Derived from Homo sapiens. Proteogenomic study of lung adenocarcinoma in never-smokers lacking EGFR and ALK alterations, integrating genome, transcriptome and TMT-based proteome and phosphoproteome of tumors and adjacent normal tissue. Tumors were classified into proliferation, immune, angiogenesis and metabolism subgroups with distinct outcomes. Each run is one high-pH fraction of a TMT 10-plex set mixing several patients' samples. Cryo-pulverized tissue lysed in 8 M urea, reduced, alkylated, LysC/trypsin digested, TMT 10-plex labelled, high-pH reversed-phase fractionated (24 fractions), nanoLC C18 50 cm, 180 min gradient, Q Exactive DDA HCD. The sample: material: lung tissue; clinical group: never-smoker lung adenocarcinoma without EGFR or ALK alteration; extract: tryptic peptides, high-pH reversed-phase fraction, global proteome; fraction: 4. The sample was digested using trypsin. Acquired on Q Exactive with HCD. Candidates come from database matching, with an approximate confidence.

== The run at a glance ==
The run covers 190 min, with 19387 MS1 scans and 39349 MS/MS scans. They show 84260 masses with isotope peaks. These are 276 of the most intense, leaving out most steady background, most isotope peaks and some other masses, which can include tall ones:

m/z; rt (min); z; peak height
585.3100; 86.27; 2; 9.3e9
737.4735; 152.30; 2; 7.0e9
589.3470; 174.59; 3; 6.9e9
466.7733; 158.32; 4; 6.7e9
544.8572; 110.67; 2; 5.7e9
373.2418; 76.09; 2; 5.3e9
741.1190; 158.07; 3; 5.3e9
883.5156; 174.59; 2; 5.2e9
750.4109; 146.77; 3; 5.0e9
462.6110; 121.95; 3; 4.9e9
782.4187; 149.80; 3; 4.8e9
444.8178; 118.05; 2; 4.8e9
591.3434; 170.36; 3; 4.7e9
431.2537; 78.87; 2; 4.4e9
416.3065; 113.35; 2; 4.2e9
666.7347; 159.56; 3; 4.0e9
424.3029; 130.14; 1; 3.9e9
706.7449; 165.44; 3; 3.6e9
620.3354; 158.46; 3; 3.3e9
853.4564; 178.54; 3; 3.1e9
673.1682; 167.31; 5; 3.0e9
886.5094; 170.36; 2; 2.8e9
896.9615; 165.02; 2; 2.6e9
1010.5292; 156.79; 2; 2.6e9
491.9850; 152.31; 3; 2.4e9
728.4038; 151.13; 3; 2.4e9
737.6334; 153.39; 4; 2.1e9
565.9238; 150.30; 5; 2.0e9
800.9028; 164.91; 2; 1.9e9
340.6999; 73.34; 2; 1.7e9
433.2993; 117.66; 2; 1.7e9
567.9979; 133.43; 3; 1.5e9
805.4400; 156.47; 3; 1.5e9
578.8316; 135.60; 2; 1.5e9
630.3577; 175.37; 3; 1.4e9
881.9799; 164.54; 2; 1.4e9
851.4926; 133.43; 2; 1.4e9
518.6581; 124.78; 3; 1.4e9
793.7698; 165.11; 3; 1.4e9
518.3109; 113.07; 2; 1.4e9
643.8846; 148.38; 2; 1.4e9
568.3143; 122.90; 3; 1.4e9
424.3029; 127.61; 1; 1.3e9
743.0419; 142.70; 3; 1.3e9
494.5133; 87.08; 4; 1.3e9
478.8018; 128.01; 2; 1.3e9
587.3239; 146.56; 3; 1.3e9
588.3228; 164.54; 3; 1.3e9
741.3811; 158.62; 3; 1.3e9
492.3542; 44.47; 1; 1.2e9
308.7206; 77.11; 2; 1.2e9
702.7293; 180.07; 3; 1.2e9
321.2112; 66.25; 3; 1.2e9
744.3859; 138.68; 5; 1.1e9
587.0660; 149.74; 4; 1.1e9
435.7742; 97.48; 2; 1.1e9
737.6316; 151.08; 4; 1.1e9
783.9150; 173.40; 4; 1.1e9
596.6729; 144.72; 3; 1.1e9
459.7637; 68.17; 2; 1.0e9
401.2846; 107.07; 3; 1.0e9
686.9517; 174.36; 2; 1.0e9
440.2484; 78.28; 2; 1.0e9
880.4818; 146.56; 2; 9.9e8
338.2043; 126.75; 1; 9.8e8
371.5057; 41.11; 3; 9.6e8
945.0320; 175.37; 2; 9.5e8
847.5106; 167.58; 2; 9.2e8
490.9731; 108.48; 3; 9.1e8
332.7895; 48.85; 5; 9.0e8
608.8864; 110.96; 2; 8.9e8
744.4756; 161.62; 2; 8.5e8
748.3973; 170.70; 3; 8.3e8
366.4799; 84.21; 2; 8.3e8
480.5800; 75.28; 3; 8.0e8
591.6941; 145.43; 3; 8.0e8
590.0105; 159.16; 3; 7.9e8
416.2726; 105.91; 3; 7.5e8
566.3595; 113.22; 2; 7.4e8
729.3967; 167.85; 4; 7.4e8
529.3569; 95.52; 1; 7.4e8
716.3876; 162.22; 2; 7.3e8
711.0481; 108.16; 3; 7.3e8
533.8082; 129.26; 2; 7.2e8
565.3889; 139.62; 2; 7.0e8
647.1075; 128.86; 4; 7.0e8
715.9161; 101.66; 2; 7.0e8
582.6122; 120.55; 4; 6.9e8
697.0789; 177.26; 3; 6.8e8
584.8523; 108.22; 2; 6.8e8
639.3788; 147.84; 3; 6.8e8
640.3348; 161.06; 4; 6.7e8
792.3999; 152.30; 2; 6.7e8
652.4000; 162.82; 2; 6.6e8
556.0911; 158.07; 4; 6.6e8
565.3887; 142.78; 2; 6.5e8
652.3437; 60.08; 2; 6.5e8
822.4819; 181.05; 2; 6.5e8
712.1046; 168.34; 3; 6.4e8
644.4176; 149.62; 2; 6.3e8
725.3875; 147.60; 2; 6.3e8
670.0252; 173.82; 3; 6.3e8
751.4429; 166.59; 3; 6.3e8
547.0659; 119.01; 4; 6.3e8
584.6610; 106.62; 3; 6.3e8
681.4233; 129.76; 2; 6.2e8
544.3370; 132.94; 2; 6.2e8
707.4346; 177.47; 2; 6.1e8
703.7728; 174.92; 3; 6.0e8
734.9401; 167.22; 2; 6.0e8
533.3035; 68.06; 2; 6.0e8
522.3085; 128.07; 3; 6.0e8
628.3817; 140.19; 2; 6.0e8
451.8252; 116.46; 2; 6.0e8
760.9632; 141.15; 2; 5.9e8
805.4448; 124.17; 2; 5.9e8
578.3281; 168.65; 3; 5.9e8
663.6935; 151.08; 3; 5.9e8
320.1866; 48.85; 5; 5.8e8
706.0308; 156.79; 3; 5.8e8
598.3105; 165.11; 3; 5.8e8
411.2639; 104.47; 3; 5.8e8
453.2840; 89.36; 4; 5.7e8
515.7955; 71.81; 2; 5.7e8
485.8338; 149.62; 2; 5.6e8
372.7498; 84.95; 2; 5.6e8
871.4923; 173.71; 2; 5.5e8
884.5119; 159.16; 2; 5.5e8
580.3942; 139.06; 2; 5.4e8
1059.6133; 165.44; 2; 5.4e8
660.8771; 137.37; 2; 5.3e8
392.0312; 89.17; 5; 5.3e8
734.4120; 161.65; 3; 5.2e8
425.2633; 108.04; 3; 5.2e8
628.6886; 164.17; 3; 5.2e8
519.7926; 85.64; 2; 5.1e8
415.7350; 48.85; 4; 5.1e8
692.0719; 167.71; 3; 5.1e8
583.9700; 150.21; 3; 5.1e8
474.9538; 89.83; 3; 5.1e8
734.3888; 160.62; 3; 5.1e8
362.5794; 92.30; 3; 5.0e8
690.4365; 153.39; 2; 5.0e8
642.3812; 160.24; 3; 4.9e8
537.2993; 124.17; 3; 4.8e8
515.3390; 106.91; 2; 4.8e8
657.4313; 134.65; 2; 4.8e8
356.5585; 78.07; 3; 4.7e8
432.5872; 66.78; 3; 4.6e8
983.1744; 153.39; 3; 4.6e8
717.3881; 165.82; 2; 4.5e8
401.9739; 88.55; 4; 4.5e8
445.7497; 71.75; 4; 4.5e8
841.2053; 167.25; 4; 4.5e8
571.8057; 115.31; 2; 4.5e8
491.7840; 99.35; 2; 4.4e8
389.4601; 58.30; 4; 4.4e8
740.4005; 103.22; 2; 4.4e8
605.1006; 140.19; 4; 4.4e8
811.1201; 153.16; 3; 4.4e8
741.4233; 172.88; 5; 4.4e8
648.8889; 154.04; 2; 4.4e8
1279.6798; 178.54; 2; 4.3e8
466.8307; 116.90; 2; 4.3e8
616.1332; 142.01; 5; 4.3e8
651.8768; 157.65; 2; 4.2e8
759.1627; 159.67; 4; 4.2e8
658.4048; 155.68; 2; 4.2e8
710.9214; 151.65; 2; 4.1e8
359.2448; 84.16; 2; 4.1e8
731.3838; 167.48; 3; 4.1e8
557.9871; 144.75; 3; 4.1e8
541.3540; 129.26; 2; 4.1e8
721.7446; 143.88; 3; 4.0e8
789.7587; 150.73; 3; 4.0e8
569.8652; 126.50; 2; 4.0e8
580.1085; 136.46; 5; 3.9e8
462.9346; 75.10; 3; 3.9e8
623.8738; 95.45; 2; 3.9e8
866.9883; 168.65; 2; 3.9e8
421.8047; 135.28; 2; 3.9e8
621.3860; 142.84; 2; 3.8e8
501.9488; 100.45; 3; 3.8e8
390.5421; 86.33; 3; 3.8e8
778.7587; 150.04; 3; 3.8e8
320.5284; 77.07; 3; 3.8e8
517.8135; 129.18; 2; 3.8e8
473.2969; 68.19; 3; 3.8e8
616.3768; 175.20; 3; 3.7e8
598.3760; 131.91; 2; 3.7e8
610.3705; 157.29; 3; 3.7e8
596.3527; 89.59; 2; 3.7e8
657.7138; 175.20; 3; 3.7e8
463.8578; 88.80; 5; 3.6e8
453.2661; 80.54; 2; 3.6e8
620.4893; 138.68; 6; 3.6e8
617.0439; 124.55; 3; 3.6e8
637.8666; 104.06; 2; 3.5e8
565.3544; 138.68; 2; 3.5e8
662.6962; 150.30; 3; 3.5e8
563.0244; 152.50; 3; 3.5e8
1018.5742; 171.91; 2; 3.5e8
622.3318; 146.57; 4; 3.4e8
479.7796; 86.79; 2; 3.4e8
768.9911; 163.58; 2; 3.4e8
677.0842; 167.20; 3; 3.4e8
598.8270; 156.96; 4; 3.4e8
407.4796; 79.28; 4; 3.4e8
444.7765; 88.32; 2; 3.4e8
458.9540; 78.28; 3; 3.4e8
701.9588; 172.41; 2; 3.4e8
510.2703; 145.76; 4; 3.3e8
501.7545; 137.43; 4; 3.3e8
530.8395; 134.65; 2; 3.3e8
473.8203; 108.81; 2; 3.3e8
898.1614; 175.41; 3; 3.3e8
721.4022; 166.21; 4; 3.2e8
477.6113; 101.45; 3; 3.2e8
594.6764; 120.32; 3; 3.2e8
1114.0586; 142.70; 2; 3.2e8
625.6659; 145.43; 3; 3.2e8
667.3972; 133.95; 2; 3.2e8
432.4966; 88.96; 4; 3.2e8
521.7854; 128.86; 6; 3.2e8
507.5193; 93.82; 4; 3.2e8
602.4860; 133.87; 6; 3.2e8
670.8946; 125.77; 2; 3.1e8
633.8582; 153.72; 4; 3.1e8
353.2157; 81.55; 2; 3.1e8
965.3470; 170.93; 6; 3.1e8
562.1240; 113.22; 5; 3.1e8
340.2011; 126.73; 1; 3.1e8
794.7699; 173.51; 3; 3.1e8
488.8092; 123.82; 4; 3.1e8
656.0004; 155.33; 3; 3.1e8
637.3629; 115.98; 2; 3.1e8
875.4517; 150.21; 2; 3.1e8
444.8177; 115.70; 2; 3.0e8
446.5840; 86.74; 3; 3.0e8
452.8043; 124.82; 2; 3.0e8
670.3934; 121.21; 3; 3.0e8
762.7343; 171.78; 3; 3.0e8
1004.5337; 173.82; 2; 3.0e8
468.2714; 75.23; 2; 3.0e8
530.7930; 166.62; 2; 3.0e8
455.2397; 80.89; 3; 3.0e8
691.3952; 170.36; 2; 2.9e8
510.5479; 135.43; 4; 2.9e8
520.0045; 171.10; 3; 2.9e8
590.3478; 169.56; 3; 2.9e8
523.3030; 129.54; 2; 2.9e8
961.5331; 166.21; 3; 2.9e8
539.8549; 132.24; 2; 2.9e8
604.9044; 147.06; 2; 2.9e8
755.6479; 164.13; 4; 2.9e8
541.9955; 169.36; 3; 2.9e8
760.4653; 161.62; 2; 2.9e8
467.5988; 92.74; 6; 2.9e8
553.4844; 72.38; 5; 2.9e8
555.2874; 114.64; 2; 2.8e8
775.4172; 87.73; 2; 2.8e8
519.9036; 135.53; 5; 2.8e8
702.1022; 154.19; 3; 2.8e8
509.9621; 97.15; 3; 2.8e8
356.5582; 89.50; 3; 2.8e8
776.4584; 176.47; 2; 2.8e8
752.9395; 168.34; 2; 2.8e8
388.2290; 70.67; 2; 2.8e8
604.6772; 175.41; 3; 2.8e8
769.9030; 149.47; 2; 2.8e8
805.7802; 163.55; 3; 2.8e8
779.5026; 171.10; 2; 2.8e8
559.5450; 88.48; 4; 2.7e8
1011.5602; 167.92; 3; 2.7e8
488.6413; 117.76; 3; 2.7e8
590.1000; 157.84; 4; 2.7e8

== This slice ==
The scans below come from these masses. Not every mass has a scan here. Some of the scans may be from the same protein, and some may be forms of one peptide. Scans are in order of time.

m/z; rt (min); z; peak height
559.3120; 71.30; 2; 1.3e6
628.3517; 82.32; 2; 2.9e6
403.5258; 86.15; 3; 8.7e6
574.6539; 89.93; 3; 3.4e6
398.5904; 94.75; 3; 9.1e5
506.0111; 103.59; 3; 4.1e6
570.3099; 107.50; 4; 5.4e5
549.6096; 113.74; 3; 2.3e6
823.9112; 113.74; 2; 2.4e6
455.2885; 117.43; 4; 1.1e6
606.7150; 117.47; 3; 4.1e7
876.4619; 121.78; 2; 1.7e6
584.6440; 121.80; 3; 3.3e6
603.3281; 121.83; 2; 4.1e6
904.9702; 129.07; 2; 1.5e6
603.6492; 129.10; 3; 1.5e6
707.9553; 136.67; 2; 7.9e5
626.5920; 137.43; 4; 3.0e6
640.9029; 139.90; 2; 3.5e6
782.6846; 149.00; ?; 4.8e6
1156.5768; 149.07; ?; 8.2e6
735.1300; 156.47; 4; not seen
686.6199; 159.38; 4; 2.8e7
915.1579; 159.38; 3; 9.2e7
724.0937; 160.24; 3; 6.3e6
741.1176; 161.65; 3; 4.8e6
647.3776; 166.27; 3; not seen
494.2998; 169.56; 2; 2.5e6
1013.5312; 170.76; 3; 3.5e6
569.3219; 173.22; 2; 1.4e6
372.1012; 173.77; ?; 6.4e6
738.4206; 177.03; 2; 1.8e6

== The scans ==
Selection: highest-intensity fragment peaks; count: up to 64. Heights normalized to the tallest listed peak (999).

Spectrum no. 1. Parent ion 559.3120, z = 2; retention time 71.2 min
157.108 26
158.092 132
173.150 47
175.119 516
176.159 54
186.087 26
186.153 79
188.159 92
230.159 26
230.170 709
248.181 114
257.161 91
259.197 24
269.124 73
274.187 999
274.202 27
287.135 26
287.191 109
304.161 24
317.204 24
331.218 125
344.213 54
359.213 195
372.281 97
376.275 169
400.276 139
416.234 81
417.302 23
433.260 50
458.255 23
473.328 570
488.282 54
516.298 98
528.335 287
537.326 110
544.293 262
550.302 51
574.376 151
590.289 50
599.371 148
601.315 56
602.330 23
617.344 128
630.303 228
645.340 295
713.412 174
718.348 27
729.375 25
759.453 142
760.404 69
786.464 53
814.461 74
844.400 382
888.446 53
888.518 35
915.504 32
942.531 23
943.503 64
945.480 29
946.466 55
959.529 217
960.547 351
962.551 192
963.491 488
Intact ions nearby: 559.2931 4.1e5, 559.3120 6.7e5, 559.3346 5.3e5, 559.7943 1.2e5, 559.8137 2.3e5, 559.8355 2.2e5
Peptide call: [TMT6plex]-GIQANTER [almost certain]
Protein: Fumarate hydratase, mitochondrial (FH, P07954)
Marked peaks:
175.119  y1
304.161  y2
590.289  y5
718.348  y6
287.191  b1
400.276  b2
528.335  b3
599.371  b4
713.412  b5
814.461  b6
943.503  b7
157.108  y1-H2O
158.092  y1-NH3
287.135  y2-NH3
259.197  a1
372.281  a2
786.464  a6
915.504  a7
550.302  prec-H2O++
230.170  cleaved tag

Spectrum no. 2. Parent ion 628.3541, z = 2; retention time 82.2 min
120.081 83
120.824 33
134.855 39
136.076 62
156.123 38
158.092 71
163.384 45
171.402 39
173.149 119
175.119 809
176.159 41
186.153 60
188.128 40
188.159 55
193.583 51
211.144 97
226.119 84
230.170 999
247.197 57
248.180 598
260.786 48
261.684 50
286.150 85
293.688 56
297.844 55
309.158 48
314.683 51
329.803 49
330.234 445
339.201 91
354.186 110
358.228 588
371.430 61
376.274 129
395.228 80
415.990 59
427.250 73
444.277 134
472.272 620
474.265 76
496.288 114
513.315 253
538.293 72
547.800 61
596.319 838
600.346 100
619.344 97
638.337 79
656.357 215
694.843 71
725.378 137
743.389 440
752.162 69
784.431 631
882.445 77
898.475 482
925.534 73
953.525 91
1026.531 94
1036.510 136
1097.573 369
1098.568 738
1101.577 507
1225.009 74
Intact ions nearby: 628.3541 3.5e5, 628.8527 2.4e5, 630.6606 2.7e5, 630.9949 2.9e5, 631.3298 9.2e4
Peptide call: [TMT6plex]-QNPSSPLQR [almost certain]
Protein: Protein GOLM2 (GOLM2, Q6P4E1)
Marked peaks:
175.119  y1
513.315  y4
600.346  y5
784.431  y7
898.475  y8
358.228  b1
472.272  b2
656.357  b4
743.389  b5
953.525  b7
158.092  y1-NH3
286.150  y2-NH3
496.288  y4-NH3
725.378  b5-H2O
330.234  a1
444.277  a2
925.534  a7
619.344  prec-H2O++
211.144  int. PL
339.201  int. PLQ
230.170  cleaved tag

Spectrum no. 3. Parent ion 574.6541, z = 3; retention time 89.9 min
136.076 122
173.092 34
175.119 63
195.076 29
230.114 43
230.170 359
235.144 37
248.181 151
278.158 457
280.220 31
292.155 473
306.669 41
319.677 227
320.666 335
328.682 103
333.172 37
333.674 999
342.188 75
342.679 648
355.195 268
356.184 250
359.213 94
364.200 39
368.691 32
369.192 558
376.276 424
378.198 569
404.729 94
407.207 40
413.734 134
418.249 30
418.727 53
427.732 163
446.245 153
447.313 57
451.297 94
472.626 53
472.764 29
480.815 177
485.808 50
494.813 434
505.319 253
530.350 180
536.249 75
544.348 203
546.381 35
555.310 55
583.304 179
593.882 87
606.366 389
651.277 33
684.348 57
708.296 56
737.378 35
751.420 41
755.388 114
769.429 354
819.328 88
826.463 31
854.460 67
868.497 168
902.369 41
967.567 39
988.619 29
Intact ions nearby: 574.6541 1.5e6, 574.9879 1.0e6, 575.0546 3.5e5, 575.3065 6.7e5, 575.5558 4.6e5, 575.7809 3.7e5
Peptide call: [TMT6plex]-ESHTAVVYTEK[TMT6plex] [almost certain]
Protein: Host cell factor 1 (HCFC1, P51610)
Marked peaks:
376.276  y1
505.319  y2
606.366  y3
769.429  y4
868.497  y5
967.567  y6
359.213  b1
446.245  b2
583.304  b3
292.155  b3++
684.348  b4
342.679  b4++
755.388  b5
378.198  b5++
854.460  b6
427.732  b6++
751.420  y4-H2O
333.674  b4-H2O++
737.378  b5-H2O
369.192  b5-H2O++
418.727  b6-H2O++
418.249  a2
555.310  a3
826.463  a6
173.092  int. TA
136.076  immonium Y
230.170  cleaved tag

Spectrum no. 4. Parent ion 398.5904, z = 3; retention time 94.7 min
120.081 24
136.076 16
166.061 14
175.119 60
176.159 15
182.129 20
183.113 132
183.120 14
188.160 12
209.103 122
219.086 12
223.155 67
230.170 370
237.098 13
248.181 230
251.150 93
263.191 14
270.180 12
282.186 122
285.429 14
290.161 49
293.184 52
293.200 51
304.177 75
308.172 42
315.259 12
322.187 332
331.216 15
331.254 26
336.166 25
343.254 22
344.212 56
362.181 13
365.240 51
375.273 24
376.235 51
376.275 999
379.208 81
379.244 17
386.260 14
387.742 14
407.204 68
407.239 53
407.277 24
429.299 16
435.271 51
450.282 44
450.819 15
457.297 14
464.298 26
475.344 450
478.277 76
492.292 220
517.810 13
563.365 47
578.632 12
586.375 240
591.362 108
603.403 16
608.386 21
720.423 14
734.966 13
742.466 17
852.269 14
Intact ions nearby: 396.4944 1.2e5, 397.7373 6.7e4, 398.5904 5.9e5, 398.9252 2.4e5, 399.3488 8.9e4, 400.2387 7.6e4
Peptide call: LAHLGVQVK[TMT6plex] [almost certain]
Protein: Dolichyl-diphosphooligosaccharide--protein glycosyltransferase subunit 1 (RPN1, P04843)
Marked peaks:
376.275  y1
475.344  y2
603.403  y3
322.187  b3
435.271  b4
492.292  b5
591.362  b6
586.375  y3-NH3
742.466  y5-NH3
304.177  b3-H2O
407.277  a4
464.298  a5
563.365  a6
209.103  int. AH
223.155  int. HL-CO
251.150  int. HL
270.180  int. LGV
308.172  int. HLG
379.208  int. AHLG
407.239  int. HLGV
230.170  cleaved tag

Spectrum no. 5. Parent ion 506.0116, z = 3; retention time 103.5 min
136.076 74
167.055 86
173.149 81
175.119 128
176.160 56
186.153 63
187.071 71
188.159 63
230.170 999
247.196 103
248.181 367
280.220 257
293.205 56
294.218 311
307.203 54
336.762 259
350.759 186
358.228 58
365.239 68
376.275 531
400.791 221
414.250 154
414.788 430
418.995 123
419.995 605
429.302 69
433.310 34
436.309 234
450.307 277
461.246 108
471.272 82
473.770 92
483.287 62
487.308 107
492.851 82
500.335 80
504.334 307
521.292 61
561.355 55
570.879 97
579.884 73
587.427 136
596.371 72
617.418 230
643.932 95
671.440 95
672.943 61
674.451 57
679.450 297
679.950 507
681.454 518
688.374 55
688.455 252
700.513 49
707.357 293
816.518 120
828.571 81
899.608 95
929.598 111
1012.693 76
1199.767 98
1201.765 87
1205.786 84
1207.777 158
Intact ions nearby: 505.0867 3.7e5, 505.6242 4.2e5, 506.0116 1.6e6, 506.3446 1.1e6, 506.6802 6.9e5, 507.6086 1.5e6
Peptide call: [TMT6plex]-K[TMT6plex]IQALQK[TMT6plex] [about even] / [TMT6plex]-K[TMT6plex]LQALQK[TMT6plex] [less likely]
Leucine and isoleucine cannot be told apart here.
Protein: Coiled-coil domain-containing protein 6 (CCDC6, Q16204) (or a close relative)
Marked peaks (best match):
376.275  y1
504.334  y2
617.418  y3
688.455  y4
816.518  y5
929.598  y6
587.427  b1
294.218  b1++
700.513  b2
350.759  b2++
828.571  b3
414.788  b3++
899.608  b4
450.307  b4++
1012.693  b5
570.879  b6++
487.308  y2-NH3
500.335  prec-NH3+++
230.170  cleaved tag

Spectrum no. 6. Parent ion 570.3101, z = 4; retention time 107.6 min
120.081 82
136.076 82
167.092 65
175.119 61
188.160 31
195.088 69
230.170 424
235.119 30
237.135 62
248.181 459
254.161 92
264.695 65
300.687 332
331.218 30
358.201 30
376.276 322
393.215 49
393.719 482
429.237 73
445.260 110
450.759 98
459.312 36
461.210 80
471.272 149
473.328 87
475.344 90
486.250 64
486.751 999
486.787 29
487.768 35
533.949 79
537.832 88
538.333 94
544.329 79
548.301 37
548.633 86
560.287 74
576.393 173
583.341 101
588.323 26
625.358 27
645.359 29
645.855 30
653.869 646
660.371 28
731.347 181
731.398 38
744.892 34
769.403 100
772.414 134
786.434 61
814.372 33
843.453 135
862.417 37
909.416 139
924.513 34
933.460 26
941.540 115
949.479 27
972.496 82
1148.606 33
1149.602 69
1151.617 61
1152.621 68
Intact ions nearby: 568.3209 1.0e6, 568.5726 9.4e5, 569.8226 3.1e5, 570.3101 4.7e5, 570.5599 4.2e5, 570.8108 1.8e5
Peptide call: [TMT6plex]-RVDADADPRQYADTVK[TMT6plex] [highly likely]
Protein: Monocyte differentiation antigen CD14 (CD14, P08571)
Marked peaks:
376.276  y1
475.344  y2
576.393  y3
653.869  y9++
560.287  y13+++
300.687  b3++
786.434  b5
393.719  b5++
429.237  b6++
972.496  b7
486.751  b7++
645.359  y9-NH3++
583.341  b3-NH3
769.403  b5-NH3
254.161  int. PR
731.347  int. PRQYAD
136.076  immonium Y
230.170  cleaved tag
645.855  y9-NH3++ M+1

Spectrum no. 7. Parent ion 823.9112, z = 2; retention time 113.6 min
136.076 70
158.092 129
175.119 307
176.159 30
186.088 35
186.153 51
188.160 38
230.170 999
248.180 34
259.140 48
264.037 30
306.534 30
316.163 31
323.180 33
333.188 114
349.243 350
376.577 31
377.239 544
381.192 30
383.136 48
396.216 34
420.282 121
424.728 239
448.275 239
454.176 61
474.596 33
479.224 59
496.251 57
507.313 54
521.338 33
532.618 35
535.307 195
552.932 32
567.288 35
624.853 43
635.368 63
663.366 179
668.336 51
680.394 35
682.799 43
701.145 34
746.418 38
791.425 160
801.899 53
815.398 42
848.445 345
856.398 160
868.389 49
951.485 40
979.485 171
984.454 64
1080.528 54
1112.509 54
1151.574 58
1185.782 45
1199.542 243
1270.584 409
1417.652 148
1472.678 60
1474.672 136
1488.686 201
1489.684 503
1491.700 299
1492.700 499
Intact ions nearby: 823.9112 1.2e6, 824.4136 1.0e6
Peptide call: [TMT6plex]-FASQQGMTAYGTR [almost certain]
Protein: Calponin-1 (CNN1, P51911)
Marked peaks:
175.119  y1
333.188  y3
496.251  y4
567.288  y5
668.336  y6
856.398  y8
984.454  y9
1112.509  y10
1199.542  y11
1270.584  y12
377.239  b1
448.275  b2
535.307  b3
663.366  b4
791.425  b5
848.445  b6
979.485  b7
1080.528  b8
1151.574  b9
158.092  y1-NH3
259.140  y2-NH3
316.163  y3-NH3
479.224  y4-NH3
349.243  a1
420.282  a2
507.313  a3
635.368  a4
951.485  a7
815.398  prec-NH3++
186.088  int. QG
136.076  immonium Y
230.170  cleaved tag

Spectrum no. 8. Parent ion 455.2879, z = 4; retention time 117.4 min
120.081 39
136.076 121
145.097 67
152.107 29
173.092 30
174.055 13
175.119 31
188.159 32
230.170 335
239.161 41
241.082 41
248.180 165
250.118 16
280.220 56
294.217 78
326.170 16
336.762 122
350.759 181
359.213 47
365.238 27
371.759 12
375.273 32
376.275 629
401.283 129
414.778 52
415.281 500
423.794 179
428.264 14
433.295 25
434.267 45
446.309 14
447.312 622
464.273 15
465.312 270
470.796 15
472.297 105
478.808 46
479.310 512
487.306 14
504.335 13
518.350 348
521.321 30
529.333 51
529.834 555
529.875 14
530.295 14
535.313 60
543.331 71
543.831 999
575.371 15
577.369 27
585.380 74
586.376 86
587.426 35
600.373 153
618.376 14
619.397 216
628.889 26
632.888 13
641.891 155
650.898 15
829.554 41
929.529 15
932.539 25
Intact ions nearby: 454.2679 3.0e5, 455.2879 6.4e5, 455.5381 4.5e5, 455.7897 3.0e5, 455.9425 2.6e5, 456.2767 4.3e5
Peptide call: [TMT6plex]-K[TMT6plex]IEQELTAAK[TMT6plex] [almost certain]
Protein: Charged multivesicular body protein 4b (CHMP4B, Q9H444)
Marked peaks:
376.275  y1
447.312  y2
518.350  y3
619.397  y4
587.426  b1
294.217  b1++
350.759  b2++
829.554  b3
415.281  b3++
479.310  b4++
543.831  b5++
600.373  b6++
650.898  b7++
470.796  b4-NH3++
535.313  b5-NH3++
641.891  b7-H2O++
145.097  int. TA-CO
173.092  int. TA
230.170  cleaved tag

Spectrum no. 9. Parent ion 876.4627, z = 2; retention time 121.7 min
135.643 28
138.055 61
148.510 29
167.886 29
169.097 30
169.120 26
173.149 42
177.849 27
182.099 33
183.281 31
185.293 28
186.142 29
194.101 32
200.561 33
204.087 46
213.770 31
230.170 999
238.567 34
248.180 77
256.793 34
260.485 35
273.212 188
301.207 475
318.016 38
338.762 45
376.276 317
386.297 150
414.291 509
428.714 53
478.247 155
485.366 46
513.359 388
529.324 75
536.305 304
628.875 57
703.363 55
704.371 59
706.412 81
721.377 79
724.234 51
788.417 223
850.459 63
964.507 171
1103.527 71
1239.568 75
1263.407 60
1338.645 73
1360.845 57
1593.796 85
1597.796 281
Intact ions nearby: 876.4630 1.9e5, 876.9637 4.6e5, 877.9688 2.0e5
Peptide call: [TMT6plex]-ALVC[Carbamidomethyl]DNGSGLC[Carbamidomethyl]K[TMT6plex] [almost certain]
Protein: Actin, aortic smooth muscle (ACTA2, P62736) (or a close relative)
Marked peaks:
376.276  y1
536.305  y2
706.412  y4
850.459  y6
964.507  y7
1239.568  y9
1338.645  y10
301.207  b1
414.291  b2
513.359  b3
788.417  b5
1103.527  b9
273.212  a1
386.297  a2
485.366  a3
230.170  cleaved tag

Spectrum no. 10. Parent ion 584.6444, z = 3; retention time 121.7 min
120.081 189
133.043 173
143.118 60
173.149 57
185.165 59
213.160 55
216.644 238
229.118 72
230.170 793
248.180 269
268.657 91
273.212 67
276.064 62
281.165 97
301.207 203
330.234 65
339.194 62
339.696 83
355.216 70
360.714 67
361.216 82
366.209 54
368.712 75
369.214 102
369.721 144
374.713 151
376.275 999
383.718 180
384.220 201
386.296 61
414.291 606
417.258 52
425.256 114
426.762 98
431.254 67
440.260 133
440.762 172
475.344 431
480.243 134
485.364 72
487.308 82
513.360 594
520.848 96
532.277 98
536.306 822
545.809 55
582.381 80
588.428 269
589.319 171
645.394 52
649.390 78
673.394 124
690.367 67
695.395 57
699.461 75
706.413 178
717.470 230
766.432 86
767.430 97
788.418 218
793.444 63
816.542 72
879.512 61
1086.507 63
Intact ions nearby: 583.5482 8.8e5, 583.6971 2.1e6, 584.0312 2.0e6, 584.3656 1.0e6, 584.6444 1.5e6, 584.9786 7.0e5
The same neutral mass as scan 9, at another charge and at about the same time. Shared peaks include scan 9's b1, b2, b3, b5, y1, y2 and y4.
Peptide call: [TMT6plex]-ALVC[Carbamidomethyl]DNGSGLC[Carbamidomethyl]K[TMT6plex] [almost certain]
Protein: Actin, aortic smooth muscle (ACTA2, P62736) (or a close relative)
Marked peaks:
376.275  y1
536.306  y2
268.657  y2++
649.390  y3
706.413  y4
793.444  y5
301.207  b1
414.291  b2
513.360  b3
673.394  b4
788.418  b5
1086.507  b9-NH3
273.212  a1
386.296  a2
485.364  a3
645.394  a4
185.165  int. LV-CO
213.160  int. LV
276.064  int. C[Carbamidomethyl]D
133.043  immonium C(cam)
230.170  cleaved tag

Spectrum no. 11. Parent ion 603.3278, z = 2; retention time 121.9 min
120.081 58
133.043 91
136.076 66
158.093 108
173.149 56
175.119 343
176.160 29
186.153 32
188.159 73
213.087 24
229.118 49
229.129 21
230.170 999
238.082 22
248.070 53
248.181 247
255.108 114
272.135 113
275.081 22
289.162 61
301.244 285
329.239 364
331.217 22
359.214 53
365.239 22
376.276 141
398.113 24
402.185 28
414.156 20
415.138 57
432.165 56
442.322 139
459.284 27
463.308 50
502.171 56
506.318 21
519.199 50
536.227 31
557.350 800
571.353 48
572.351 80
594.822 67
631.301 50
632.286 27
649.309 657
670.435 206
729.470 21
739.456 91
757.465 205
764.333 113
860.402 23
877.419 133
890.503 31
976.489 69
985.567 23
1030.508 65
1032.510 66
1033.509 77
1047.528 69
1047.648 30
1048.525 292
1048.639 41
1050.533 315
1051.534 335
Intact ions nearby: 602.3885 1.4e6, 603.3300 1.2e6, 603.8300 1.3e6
Peptide call: [TMT6plex]-VLDLSC[Carbamidomethyl]NR [almost certain]
Protein: Monocyte differentiation antigen CD14 (CD14, P08571)
Marked peaks:
175.119  y1
289.162  y2
536.227  y4
649.309  y5
764.333  y6
877.419  y7
329.239  b1
442.322  b2
557.350  b3
670.435  b4
757.465  b5
158.093  y1-NH3
272.135  y2-NH3
432.165  y3-NH3
519.199  y4-NH3
631.301  y5-H2O
632.286  y5-NH3
739.456  b5-H2O
301.244  a1
729.470  a5
229.118  int. LD
248.070  int. SC[Carbamidomethyl]
275.081  int. C[Carbamidomethyl]N
133.043  immonium C(cam)
230.170  cleaved tag

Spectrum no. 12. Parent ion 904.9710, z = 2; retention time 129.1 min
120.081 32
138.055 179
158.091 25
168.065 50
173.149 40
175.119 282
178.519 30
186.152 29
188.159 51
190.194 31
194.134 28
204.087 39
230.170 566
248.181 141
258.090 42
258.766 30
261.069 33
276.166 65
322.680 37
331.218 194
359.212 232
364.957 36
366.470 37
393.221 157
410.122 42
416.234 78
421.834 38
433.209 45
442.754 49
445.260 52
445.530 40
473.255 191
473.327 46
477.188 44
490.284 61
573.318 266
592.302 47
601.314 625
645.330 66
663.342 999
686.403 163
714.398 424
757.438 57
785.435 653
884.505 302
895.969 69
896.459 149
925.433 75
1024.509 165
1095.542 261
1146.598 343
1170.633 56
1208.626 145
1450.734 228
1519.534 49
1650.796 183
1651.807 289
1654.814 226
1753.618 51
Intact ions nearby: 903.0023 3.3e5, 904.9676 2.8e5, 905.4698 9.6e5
Peptide call: [TMT6plex]-EGGQIAVFDATNTTR [almost certain]
Protein: 6-phosphofructo-2-kinase/fructose-2,6-bisphosphatase 3 (PFKFB3, Q16875)
Marked peaks:
175.119  y1
276.166  y2
592.302  y5
663.342  y6
925.433  y8
1024.509  y9
1095.542  y10
1208.626  y11
1450.734  y14
359.212  b1
416.234  b2
473.255  b3
601.314  b4
714.398  b5
785.435  b6
884.505  b7
1146.598  b9
158.091  y1-NH3
645.330  y6-H2O
331.218  a1
445.260  a3
573.318  a4
686.403  a5
757.438  a6
895.969  prec-H2O++
896.459  prec-NH3++
433.209  int. AVFD
120.081  immonium F
230.170  cleaved tag

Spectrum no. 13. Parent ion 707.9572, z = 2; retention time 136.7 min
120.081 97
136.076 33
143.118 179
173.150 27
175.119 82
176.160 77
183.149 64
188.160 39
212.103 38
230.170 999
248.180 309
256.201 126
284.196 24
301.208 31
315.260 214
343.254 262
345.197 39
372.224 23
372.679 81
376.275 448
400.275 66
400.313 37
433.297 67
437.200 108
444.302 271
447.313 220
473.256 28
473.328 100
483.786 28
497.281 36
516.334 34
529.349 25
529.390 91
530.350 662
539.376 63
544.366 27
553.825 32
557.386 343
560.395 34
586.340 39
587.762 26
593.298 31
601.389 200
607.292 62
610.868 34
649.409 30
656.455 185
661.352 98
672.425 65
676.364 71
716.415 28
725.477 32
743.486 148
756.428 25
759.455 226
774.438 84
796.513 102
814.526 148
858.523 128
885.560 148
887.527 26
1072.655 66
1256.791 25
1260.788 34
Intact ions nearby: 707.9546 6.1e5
Peptide call: [TMT6plex]-ITLVSAAPGK[TMT6plex] [almost certain]
Protein: Acyl-coenzyme A thioesterase 13 (ACOT13, Q9NPJ3)
Marked peaks:
376.275  y1
433.297  y2
530.350  y3
601.389  y4
672.425  y5
759.455  y6
858.523  y7
1072.655  y9
343.254  b1
444.302  b2
557.386  b3
656.455  b4
743.486  b5
814.526  b6
885.560  b7
539.376  b3-H2O
725.477  b5-H2O
796.513  b6-H2O
315.260  a1
529.390  a3
230.170  cleaved tag

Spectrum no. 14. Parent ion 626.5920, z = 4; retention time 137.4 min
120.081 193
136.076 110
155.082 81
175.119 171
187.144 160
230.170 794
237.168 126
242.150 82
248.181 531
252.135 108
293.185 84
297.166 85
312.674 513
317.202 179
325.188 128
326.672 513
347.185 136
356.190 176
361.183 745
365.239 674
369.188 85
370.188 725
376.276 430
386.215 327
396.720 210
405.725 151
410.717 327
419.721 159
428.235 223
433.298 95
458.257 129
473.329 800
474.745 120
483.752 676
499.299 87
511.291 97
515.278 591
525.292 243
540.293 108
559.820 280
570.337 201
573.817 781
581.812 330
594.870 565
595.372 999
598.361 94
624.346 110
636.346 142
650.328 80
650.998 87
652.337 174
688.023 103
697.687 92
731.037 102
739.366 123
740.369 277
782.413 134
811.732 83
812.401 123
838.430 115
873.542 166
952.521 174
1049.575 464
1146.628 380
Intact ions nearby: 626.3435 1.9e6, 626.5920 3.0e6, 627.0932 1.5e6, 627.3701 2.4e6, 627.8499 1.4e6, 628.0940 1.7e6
Peptide call: [TMT6plex]-NNGHSVQLTLPPGLEM[Oxidation]ALGPGR [highly likely]
Protein: Carbonic anhydrase 9 (CA9, Q16790)
Marked peaks:
175.119  y1
386.215  y4
499.299  y5
570.337  y6
458.257  b2
515.278  b3
652.337  b4
326.672  b4++
739.366  b5
370.188  b5++
838.430  b6
419.721  b6++
483.752  b7++
540.293  b8++
369.188  y4-NH3
782.413  y8-CH4SO
952.521  y10-CH4SO
1049.575  y11-CH4SO
1146.628  y12-CH4SO
361.183  b5-H2O++
410.717  b6-H2O++
474.745  b7-H2O++
581.812  b9-H2O++
624.346  a4
242.150  int. ALG
252.135  int. PPG
325.188  int. LGPG
230.170  cleaved tag

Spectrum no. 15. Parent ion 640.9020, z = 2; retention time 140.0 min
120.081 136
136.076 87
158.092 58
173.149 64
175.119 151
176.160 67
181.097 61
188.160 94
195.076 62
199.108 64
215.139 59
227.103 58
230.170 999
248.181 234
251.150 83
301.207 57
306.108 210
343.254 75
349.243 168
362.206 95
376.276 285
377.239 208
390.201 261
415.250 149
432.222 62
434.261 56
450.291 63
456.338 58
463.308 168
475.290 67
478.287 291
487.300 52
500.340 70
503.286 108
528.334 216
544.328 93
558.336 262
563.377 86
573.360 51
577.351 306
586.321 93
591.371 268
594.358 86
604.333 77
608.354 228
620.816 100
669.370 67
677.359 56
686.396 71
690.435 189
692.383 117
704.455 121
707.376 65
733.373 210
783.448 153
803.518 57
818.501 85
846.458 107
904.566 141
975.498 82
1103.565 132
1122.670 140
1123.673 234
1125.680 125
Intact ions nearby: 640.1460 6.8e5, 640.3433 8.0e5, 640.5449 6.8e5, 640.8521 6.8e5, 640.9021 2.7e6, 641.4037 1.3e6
Peptide call: [TMT6plex]-FTIINSK[TMT6plex] [almost certain]
Protein: Embigin (EMB, Q6PCB8)
Marked peaks:
376.276  y1
463.308  y2
577.351  y3
690.435  y4
803.518  y5
904.566  y6
377.239  b1
478.287  b2
591.371  b3
704.455  b4
818.501  b5
573.360  b3-H2O
349.243  a1
450.291  a2
563.377  a3
120.081  immonium F
230.170  cleaved tag

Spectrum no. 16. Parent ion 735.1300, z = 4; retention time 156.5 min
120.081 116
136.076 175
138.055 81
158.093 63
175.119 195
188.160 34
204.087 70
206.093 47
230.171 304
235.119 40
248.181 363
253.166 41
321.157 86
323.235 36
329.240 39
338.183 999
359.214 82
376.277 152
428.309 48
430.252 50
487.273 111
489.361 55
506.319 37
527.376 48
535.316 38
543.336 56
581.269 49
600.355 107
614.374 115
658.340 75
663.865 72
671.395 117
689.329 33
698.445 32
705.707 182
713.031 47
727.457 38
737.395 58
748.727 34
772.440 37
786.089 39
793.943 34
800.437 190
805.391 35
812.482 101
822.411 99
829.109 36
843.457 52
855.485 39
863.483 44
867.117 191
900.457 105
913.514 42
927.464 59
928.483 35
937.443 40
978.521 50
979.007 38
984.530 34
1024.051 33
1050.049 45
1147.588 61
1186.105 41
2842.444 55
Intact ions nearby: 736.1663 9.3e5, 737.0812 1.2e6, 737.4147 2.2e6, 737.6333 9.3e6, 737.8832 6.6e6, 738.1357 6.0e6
Peptide call: [TMT6plex]-EQLAELRQEFLRQEDQLQDYR via the M+1 peak [highly likely] / [TMT6plex]-EQLAELRQEFLRQ[Deamidated]EDQLQDYR [less likely]
The 1 Da shift has two readings: isotope or deamidation.
Protein: Protein GOLM2 (GOLM2, Q6P4E1)
Marked peaks (best match):
175.119  y1
338.183  y2
581.269  y4
822.411  y6
937.443  y7
713.031  y16+++
359.214  b1
487.273  b2
600.355  b3
671.395  b4
800.437  b5
913.514  b6
535.316  b7++
663.865  b9++
737.395  b10++
793.943  b11++
705.707  b15+++
786.089  b17+++
867.117  b19+++
158.093  y1-NH3
321.157  y2-NH3
805.391  y6-NH3
863.483  b12-NH3++
772.440  a5
120.081  immonium F
136.076  immonium Y
230.171  cleaved tag

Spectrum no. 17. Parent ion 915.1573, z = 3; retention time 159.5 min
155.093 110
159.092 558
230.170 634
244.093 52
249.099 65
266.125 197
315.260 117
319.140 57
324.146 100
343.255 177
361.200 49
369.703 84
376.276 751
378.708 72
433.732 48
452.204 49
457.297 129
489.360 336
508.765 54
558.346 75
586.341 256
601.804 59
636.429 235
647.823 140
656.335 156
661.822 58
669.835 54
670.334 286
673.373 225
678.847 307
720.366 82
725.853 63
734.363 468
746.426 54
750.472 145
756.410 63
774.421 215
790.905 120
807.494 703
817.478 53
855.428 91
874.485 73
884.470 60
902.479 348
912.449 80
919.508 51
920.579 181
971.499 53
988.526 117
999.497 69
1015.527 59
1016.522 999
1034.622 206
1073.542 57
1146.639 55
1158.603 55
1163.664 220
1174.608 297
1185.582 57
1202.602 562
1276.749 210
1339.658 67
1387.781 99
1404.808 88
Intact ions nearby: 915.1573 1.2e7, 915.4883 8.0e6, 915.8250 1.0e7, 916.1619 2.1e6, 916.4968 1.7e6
Peptide call: [TMT6plex]-INESTQNWHQLENIGNFIK[TMT6plex] [almost certain]
Protein: Calponin-1 (CNN1, P51911)
Marked peaks:
376.276  y1
489.360  y2
636.429  y3
750.472  y4
807.494  y5
920.579  y6
1034.622  y7
1163.664  y8
1276.749  y9
1404.808  y10
343.255  b1
457.297  b2
586.341  b3
673.373  b4
774.421  b5
902.479  b6
1016.522  b7
1202.602  b8
1339.658  b9
670.334  b9++
734.363  b10++
790.905  b11++
855.428  b12++
912.449  b13++
1146.639  y8-NH3
1387.781  y10-NH3
756.410  b5-H2O
884.470  b6-H2O
999.497  b7-NH3
1185.582  b8-NH3
661.822  b9-NH3++
725.853  b10-NH3++
315.260  a1
558.346  a3
746.426  a5
874.485  a6
988.526  a7
1174.608  a8
244.093  int. NE
266.125  int. HQ
319.140  int. GNF
324.146  int. WH
452.204  int. WHQ
159.092  immonium W
230.170  cleaved tag

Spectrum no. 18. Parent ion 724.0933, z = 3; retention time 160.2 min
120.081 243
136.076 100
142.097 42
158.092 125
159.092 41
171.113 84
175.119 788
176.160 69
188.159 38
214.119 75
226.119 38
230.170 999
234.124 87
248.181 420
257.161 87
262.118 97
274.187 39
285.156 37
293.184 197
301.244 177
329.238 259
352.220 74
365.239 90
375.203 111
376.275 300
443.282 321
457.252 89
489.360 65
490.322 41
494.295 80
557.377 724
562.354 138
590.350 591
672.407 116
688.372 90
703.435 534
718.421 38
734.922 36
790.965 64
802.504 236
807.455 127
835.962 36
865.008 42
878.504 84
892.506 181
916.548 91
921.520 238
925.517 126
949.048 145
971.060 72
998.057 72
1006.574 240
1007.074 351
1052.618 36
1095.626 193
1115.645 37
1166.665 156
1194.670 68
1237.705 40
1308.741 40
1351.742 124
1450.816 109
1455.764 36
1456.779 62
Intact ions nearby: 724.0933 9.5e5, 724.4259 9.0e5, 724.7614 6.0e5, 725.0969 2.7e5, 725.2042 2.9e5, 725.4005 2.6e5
Peptide call: [TMT6plex]-VNFLVNAAGINRDGLLVR [almost certain]
Protein: 3-oxoacyl-[acyl-carrier-protein] reductase (CBR4, Q8N4T8)
Marked peaks:
175.119  y1
274.187  y2
557.377  y5
672.407  y6
790.965  y15++
921.520  y17++
329.238  b1
443.282  b2
590.350  b3
703.435  b4
802.504  b5
916.548  b6
1115.645  b9
807.455  b13++
835.962  b14++
892.506  b15++
949.048  b16++
158.092  y1-NH3
257.161  y2-NH3
925.517  y8-NH3
1095.626  y10-NH3
1166.665  y11-NH3
1237.705  y12-NH3
1351.742  y13-NH3
1450.816  y14-NH3
301.244  a1
562.354  a3
718.421  prec-NH3+++
171.113  int. GI
214.119  int. VN
234.124  int. NF-CO
262.118  int. NF
285.156  int. VNA
375.203  int. NFL
120.081  immonium F
230.170  cleaved tag

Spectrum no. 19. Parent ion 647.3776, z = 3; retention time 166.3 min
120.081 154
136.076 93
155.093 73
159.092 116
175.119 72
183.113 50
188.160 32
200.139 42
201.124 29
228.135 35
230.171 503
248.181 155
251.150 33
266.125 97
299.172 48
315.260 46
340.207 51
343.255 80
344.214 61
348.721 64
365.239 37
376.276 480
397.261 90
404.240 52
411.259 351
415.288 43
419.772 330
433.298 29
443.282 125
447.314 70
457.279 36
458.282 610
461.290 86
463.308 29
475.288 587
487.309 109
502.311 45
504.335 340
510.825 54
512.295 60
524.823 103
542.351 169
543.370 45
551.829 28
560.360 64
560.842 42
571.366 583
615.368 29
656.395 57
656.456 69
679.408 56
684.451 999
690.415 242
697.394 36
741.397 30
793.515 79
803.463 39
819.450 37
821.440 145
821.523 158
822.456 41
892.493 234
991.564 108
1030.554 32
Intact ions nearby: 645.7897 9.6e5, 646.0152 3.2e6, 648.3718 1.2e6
Peptide call: [TMT6plex]-LDILHQVAMWQK[TMT6plex] [almost certain]
Protein: Large ribosomal subunit protein uL4m (MRPL4, Q9BYD3)
Marked peaks:
376.276  y1
504.335  y2
690.415  y3
892.493  y5
991.564  y6
343.255  b1
458.282  b2
571.366  b3
684.451  b4
411.259  b5++
475.288  b6++
524.823  b7++
487.309  y2-NH3
551.829  b8-NH3++
315.260  a1
543.370  a3
656.456  a4
200.139  int. QV-CO
228.135  int. QV
251.150  int. LH
266.125  int. HQ
299.172  int. QVA
159.092  immonium W
230.171  cleaved tag

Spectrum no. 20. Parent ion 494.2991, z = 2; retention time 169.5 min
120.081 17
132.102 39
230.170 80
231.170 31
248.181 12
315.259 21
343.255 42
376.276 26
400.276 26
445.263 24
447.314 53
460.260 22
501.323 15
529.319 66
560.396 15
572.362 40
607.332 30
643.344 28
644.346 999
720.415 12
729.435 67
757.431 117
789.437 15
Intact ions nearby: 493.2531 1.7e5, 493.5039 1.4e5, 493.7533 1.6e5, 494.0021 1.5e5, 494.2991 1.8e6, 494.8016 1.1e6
Peptide call: [TMT6plex]-LGEDIVI [almost certain]
Protein: Acyl-coenzyme A thioesterase 13 (ACOT13, Q9NPJ3)
Marked peaks:
132.102  y1
231.170  y2
343.255  b1
400.276  b2
529.319  b3
644.346  b4
757.431  b5
315.259  a1
501.323  a3
729.435  a5
230.170  cleaved tag

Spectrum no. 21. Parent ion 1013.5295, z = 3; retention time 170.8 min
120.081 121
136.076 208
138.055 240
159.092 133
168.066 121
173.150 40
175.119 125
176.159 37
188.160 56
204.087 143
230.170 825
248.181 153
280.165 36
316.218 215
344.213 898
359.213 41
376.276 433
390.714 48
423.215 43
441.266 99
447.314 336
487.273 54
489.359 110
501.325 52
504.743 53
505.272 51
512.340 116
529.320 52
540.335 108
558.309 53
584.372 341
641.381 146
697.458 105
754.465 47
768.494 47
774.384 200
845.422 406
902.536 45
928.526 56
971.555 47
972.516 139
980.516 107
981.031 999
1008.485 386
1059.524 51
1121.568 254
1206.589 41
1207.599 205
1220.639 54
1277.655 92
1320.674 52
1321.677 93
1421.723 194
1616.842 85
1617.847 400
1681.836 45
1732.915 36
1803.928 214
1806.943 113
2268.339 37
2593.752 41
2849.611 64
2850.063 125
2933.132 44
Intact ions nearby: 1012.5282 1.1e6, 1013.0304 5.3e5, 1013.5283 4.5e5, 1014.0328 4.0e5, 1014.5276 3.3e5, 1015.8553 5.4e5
Peptide call: unidentified

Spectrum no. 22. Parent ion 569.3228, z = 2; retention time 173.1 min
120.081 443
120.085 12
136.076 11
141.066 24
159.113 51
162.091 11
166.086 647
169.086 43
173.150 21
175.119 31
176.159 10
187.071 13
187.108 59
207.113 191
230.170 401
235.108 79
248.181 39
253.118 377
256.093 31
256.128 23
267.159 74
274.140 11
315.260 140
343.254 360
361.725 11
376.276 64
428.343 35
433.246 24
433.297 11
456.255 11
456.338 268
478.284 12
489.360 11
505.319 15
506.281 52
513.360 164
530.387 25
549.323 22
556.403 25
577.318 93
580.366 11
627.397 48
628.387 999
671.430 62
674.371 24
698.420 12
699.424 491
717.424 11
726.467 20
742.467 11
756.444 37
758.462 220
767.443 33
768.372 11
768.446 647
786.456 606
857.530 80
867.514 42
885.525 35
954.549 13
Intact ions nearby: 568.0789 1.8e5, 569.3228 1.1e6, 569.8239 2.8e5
Peptide call: [TMT6plex]-LLGDASVSF [almost certain]
Protein: Fumarate hydratase, mitochondrial (FH, P07954)
Marked peaks:
166.086  y1
253.118  y2
343.254  b1
456.338  b2
513.360  b3
628.387  b4
699.424  b5
786.456  b6
885.525  b7
235.108  y2-H2O
768.446  b6-H2O
867.514  b7-H2O
954.549  b8-H2O
315.260  a1
428.343  a2
671.430  a5
758.462  a6
857.530  a7
159.113  int. SV-CO
187.071  int. DA
187.108  int. SV
256.128  int. SVS-H2O
274.140  int. SVS
120.081  immonium F
230.170  cleaved tag

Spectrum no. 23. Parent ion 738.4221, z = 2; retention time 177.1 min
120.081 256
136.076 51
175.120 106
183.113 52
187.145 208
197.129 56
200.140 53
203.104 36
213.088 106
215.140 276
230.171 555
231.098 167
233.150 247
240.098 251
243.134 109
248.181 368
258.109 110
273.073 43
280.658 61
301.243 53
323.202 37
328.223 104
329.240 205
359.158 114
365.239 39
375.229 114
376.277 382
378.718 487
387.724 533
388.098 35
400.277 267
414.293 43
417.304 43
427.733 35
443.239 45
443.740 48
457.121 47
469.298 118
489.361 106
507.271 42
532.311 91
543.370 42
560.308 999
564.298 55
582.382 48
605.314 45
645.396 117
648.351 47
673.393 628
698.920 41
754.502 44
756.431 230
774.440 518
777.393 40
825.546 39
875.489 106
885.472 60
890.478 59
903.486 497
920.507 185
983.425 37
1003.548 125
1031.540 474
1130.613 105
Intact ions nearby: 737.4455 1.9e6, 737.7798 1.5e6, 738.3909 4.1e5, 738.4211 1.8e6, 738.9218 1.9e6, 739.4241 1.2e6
Peptide call: [TMT6plex]-VAC[Carbamidomethyl]ITEQVLTL [almost certain]
Protein: Dolichyl-diphosphooligosaccharide--protein glycosyltransferase subunit 1 (RPN1, P04843)
Marked peaks:
233.150  y2
329.240  b1
400.277  b2
560.308  b3
673.393  b4
774.440  b5
903.486  b6
1031.540  b7
1130.613  b8
215.140  y2-H2O
328.223  y3-H2O
756.431  b5-H2O
885.472  b6-H2O
301.243  a1
532.311  a3
645.396  a4
875.489  a6
1003.548  a7
203.104  int. TE-CO
213.088  int. TE-H2O
231.098  int. TE
240.098  int. EQ-H2O
258.109  int. EQ
359.158  int. TEQ
230.171  cleaved tag

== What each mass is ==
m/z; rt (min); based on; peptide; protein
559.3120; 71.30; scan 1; [TMT6plex]-GIQANTER; FH
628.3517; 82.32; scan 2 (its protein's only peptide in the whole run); [TMT6plex]-QNPSSPLQR; GOLM2 (rests on one peptide)
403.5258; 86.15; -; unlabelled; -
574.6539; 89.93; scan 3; [TMT6plex]-ESHTAVVYTEK[TMT6plex]; HCFC1
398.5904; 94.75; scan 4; LAHLGVQVK[TMT6plex]; RPN1
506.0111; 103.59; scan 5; [TMT6plex]-K[TMT6plex]IQALQK[TMT6plex] (I or L uncertain); CCDC6 (or a close relative)
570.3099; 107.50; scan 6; [TMT6plex]-RVDADADPRQYADTVK[TMT6plex]; CD14
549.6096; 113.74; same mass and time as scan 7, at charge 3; [TMT6plex]-FASQQGMTAYGTR; CNN1
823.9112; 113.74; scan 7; [TMT6plex]-FASQQGMTAYGTR; CNN1
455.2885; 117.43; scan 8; [TMT6plex]-K[TMT6plex]IEQELTAAK[TMT6plex]; CHMP4B
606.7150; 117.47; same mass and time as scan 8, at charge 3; [TMT6plex]-K[TMT6plex]IEQELTAAK[TMT6plex]; CHMP4B
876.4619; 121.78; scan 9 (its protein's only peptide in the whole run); [TMT6plex]-ALVC[Carbamidomethyl]DNGSGLC[Carbamidomethyl]K[TMT6plex]; ACTA2 (or a close relative) (rests on one peptide)
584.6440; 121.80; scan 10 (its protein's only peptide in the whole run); [TMT6plex]-ALVC[Carbamidomethyl]DNGSGLC[Carbamidomethyl]K[TMT6plex]; ACTA2 (or a close relative) (rests on one peptide)
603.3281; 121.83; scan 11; [TMT6plex]-VLDLSC[Carbamidomethyl]NR; CD14
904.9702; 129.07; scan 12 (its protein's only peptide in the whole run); [TMT6plex]-EGGQIAVFDATNTTR; PFKFB3 (rests on one peptide)
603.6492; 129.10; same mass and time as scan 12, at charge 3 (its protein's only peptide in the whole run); [TMT6plex]-EGGQIAVFDATNTTR; PFKFB3 (rests on one peptide)
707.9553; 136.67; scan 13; [TMT6plex]-ITLVSAAPGK[TMT6plex]; ACOT13
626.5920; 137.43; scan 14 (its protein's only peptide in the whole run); [TMT6plex]-NNGHSVQLTLPPGLEM[Oxidation]ALGPGR; CA9 (rests on one peptide)
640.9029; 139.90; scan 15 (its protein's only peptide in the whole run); [TMT6plex]-FTIINSK[TMT6plex]; EMB (rests on one peptide)
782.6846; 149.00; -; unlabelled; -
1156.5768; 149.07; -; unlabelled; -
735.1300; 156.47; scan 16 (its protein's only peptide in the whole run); [TMT6plex]-EQLAELRQEFLRQEDQLQDYR via the M+1 peak; GOLM2 (rests on one peptide)
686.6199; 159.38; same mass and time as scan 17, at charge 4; [TMT6plex]-INESTQNWHQLENIGNFIK[TMT6plex]; CNN1
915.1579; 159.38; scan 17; [TMT6plex]-INESTQNWHQLENIGNFIK[TMT6plex]; CNN1
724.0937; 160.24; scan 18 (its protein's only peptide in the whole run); [TMT6plex]-VNFLVNAAGINRDGLLVR; CBR4 (rests on one peptide)
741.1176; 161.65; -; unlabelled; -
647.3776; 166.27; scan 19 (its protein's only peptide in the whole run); [TMT6plex]-LDILHQVAMWQK[TMT6plex]; MRPL4 (rests on one peptide)
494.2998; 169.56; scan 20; [TMT6plex]-LGEDIVI; ACOT13
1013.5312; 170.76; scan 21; unlabelled; -
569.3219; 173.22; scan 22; [TMT6plex]-LLGDASVSF; FH
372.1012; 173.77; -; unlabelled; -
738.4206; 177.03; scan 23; [TMT6plex]-VAC[Carbamidomethyl]ITEQVLTL; RPN1

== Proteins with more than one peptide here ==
- Scans 1 and 22: 2 peptides of Fumarate hydratase, mitochondrial (FH, P07954). These scans cover residues 422-430 and 437-444 of its 510 residues.
- Scans 2 and 16: 2 peptides of Protein GOLM2 (GOLM2, Q6P4E1). These scans cover residues 128-148 and 315-323 of its 436 residues.
- Scans 4 and 23: 2 peptides of Dolichyl-diphosphooligosaccharide--protein glycosyltransferase subunit 1 (RPN1, P04843). These scans cover residues 81-89 and 475-485 of its 607 residues.
- Scans 6 and 11: 2 peptides of Monocyte differentiation antigen CD14 (CD14, P08571). These scans cover residues 72-87 and 301-308 of its 375 residues.
- Scans 7 and 17: 2 peptides of Calponin-1 (CNN1, P51911). These scans cover residues 75-93 and 173-185 of its 297 residues.
- Scans 13 and 20: 2 peptides of Acyl-coenzyme A thioesterase 13 (ACOT13, Q9NPJ3). These scans cover residues 28-37 and 96-102 of its 140 residues.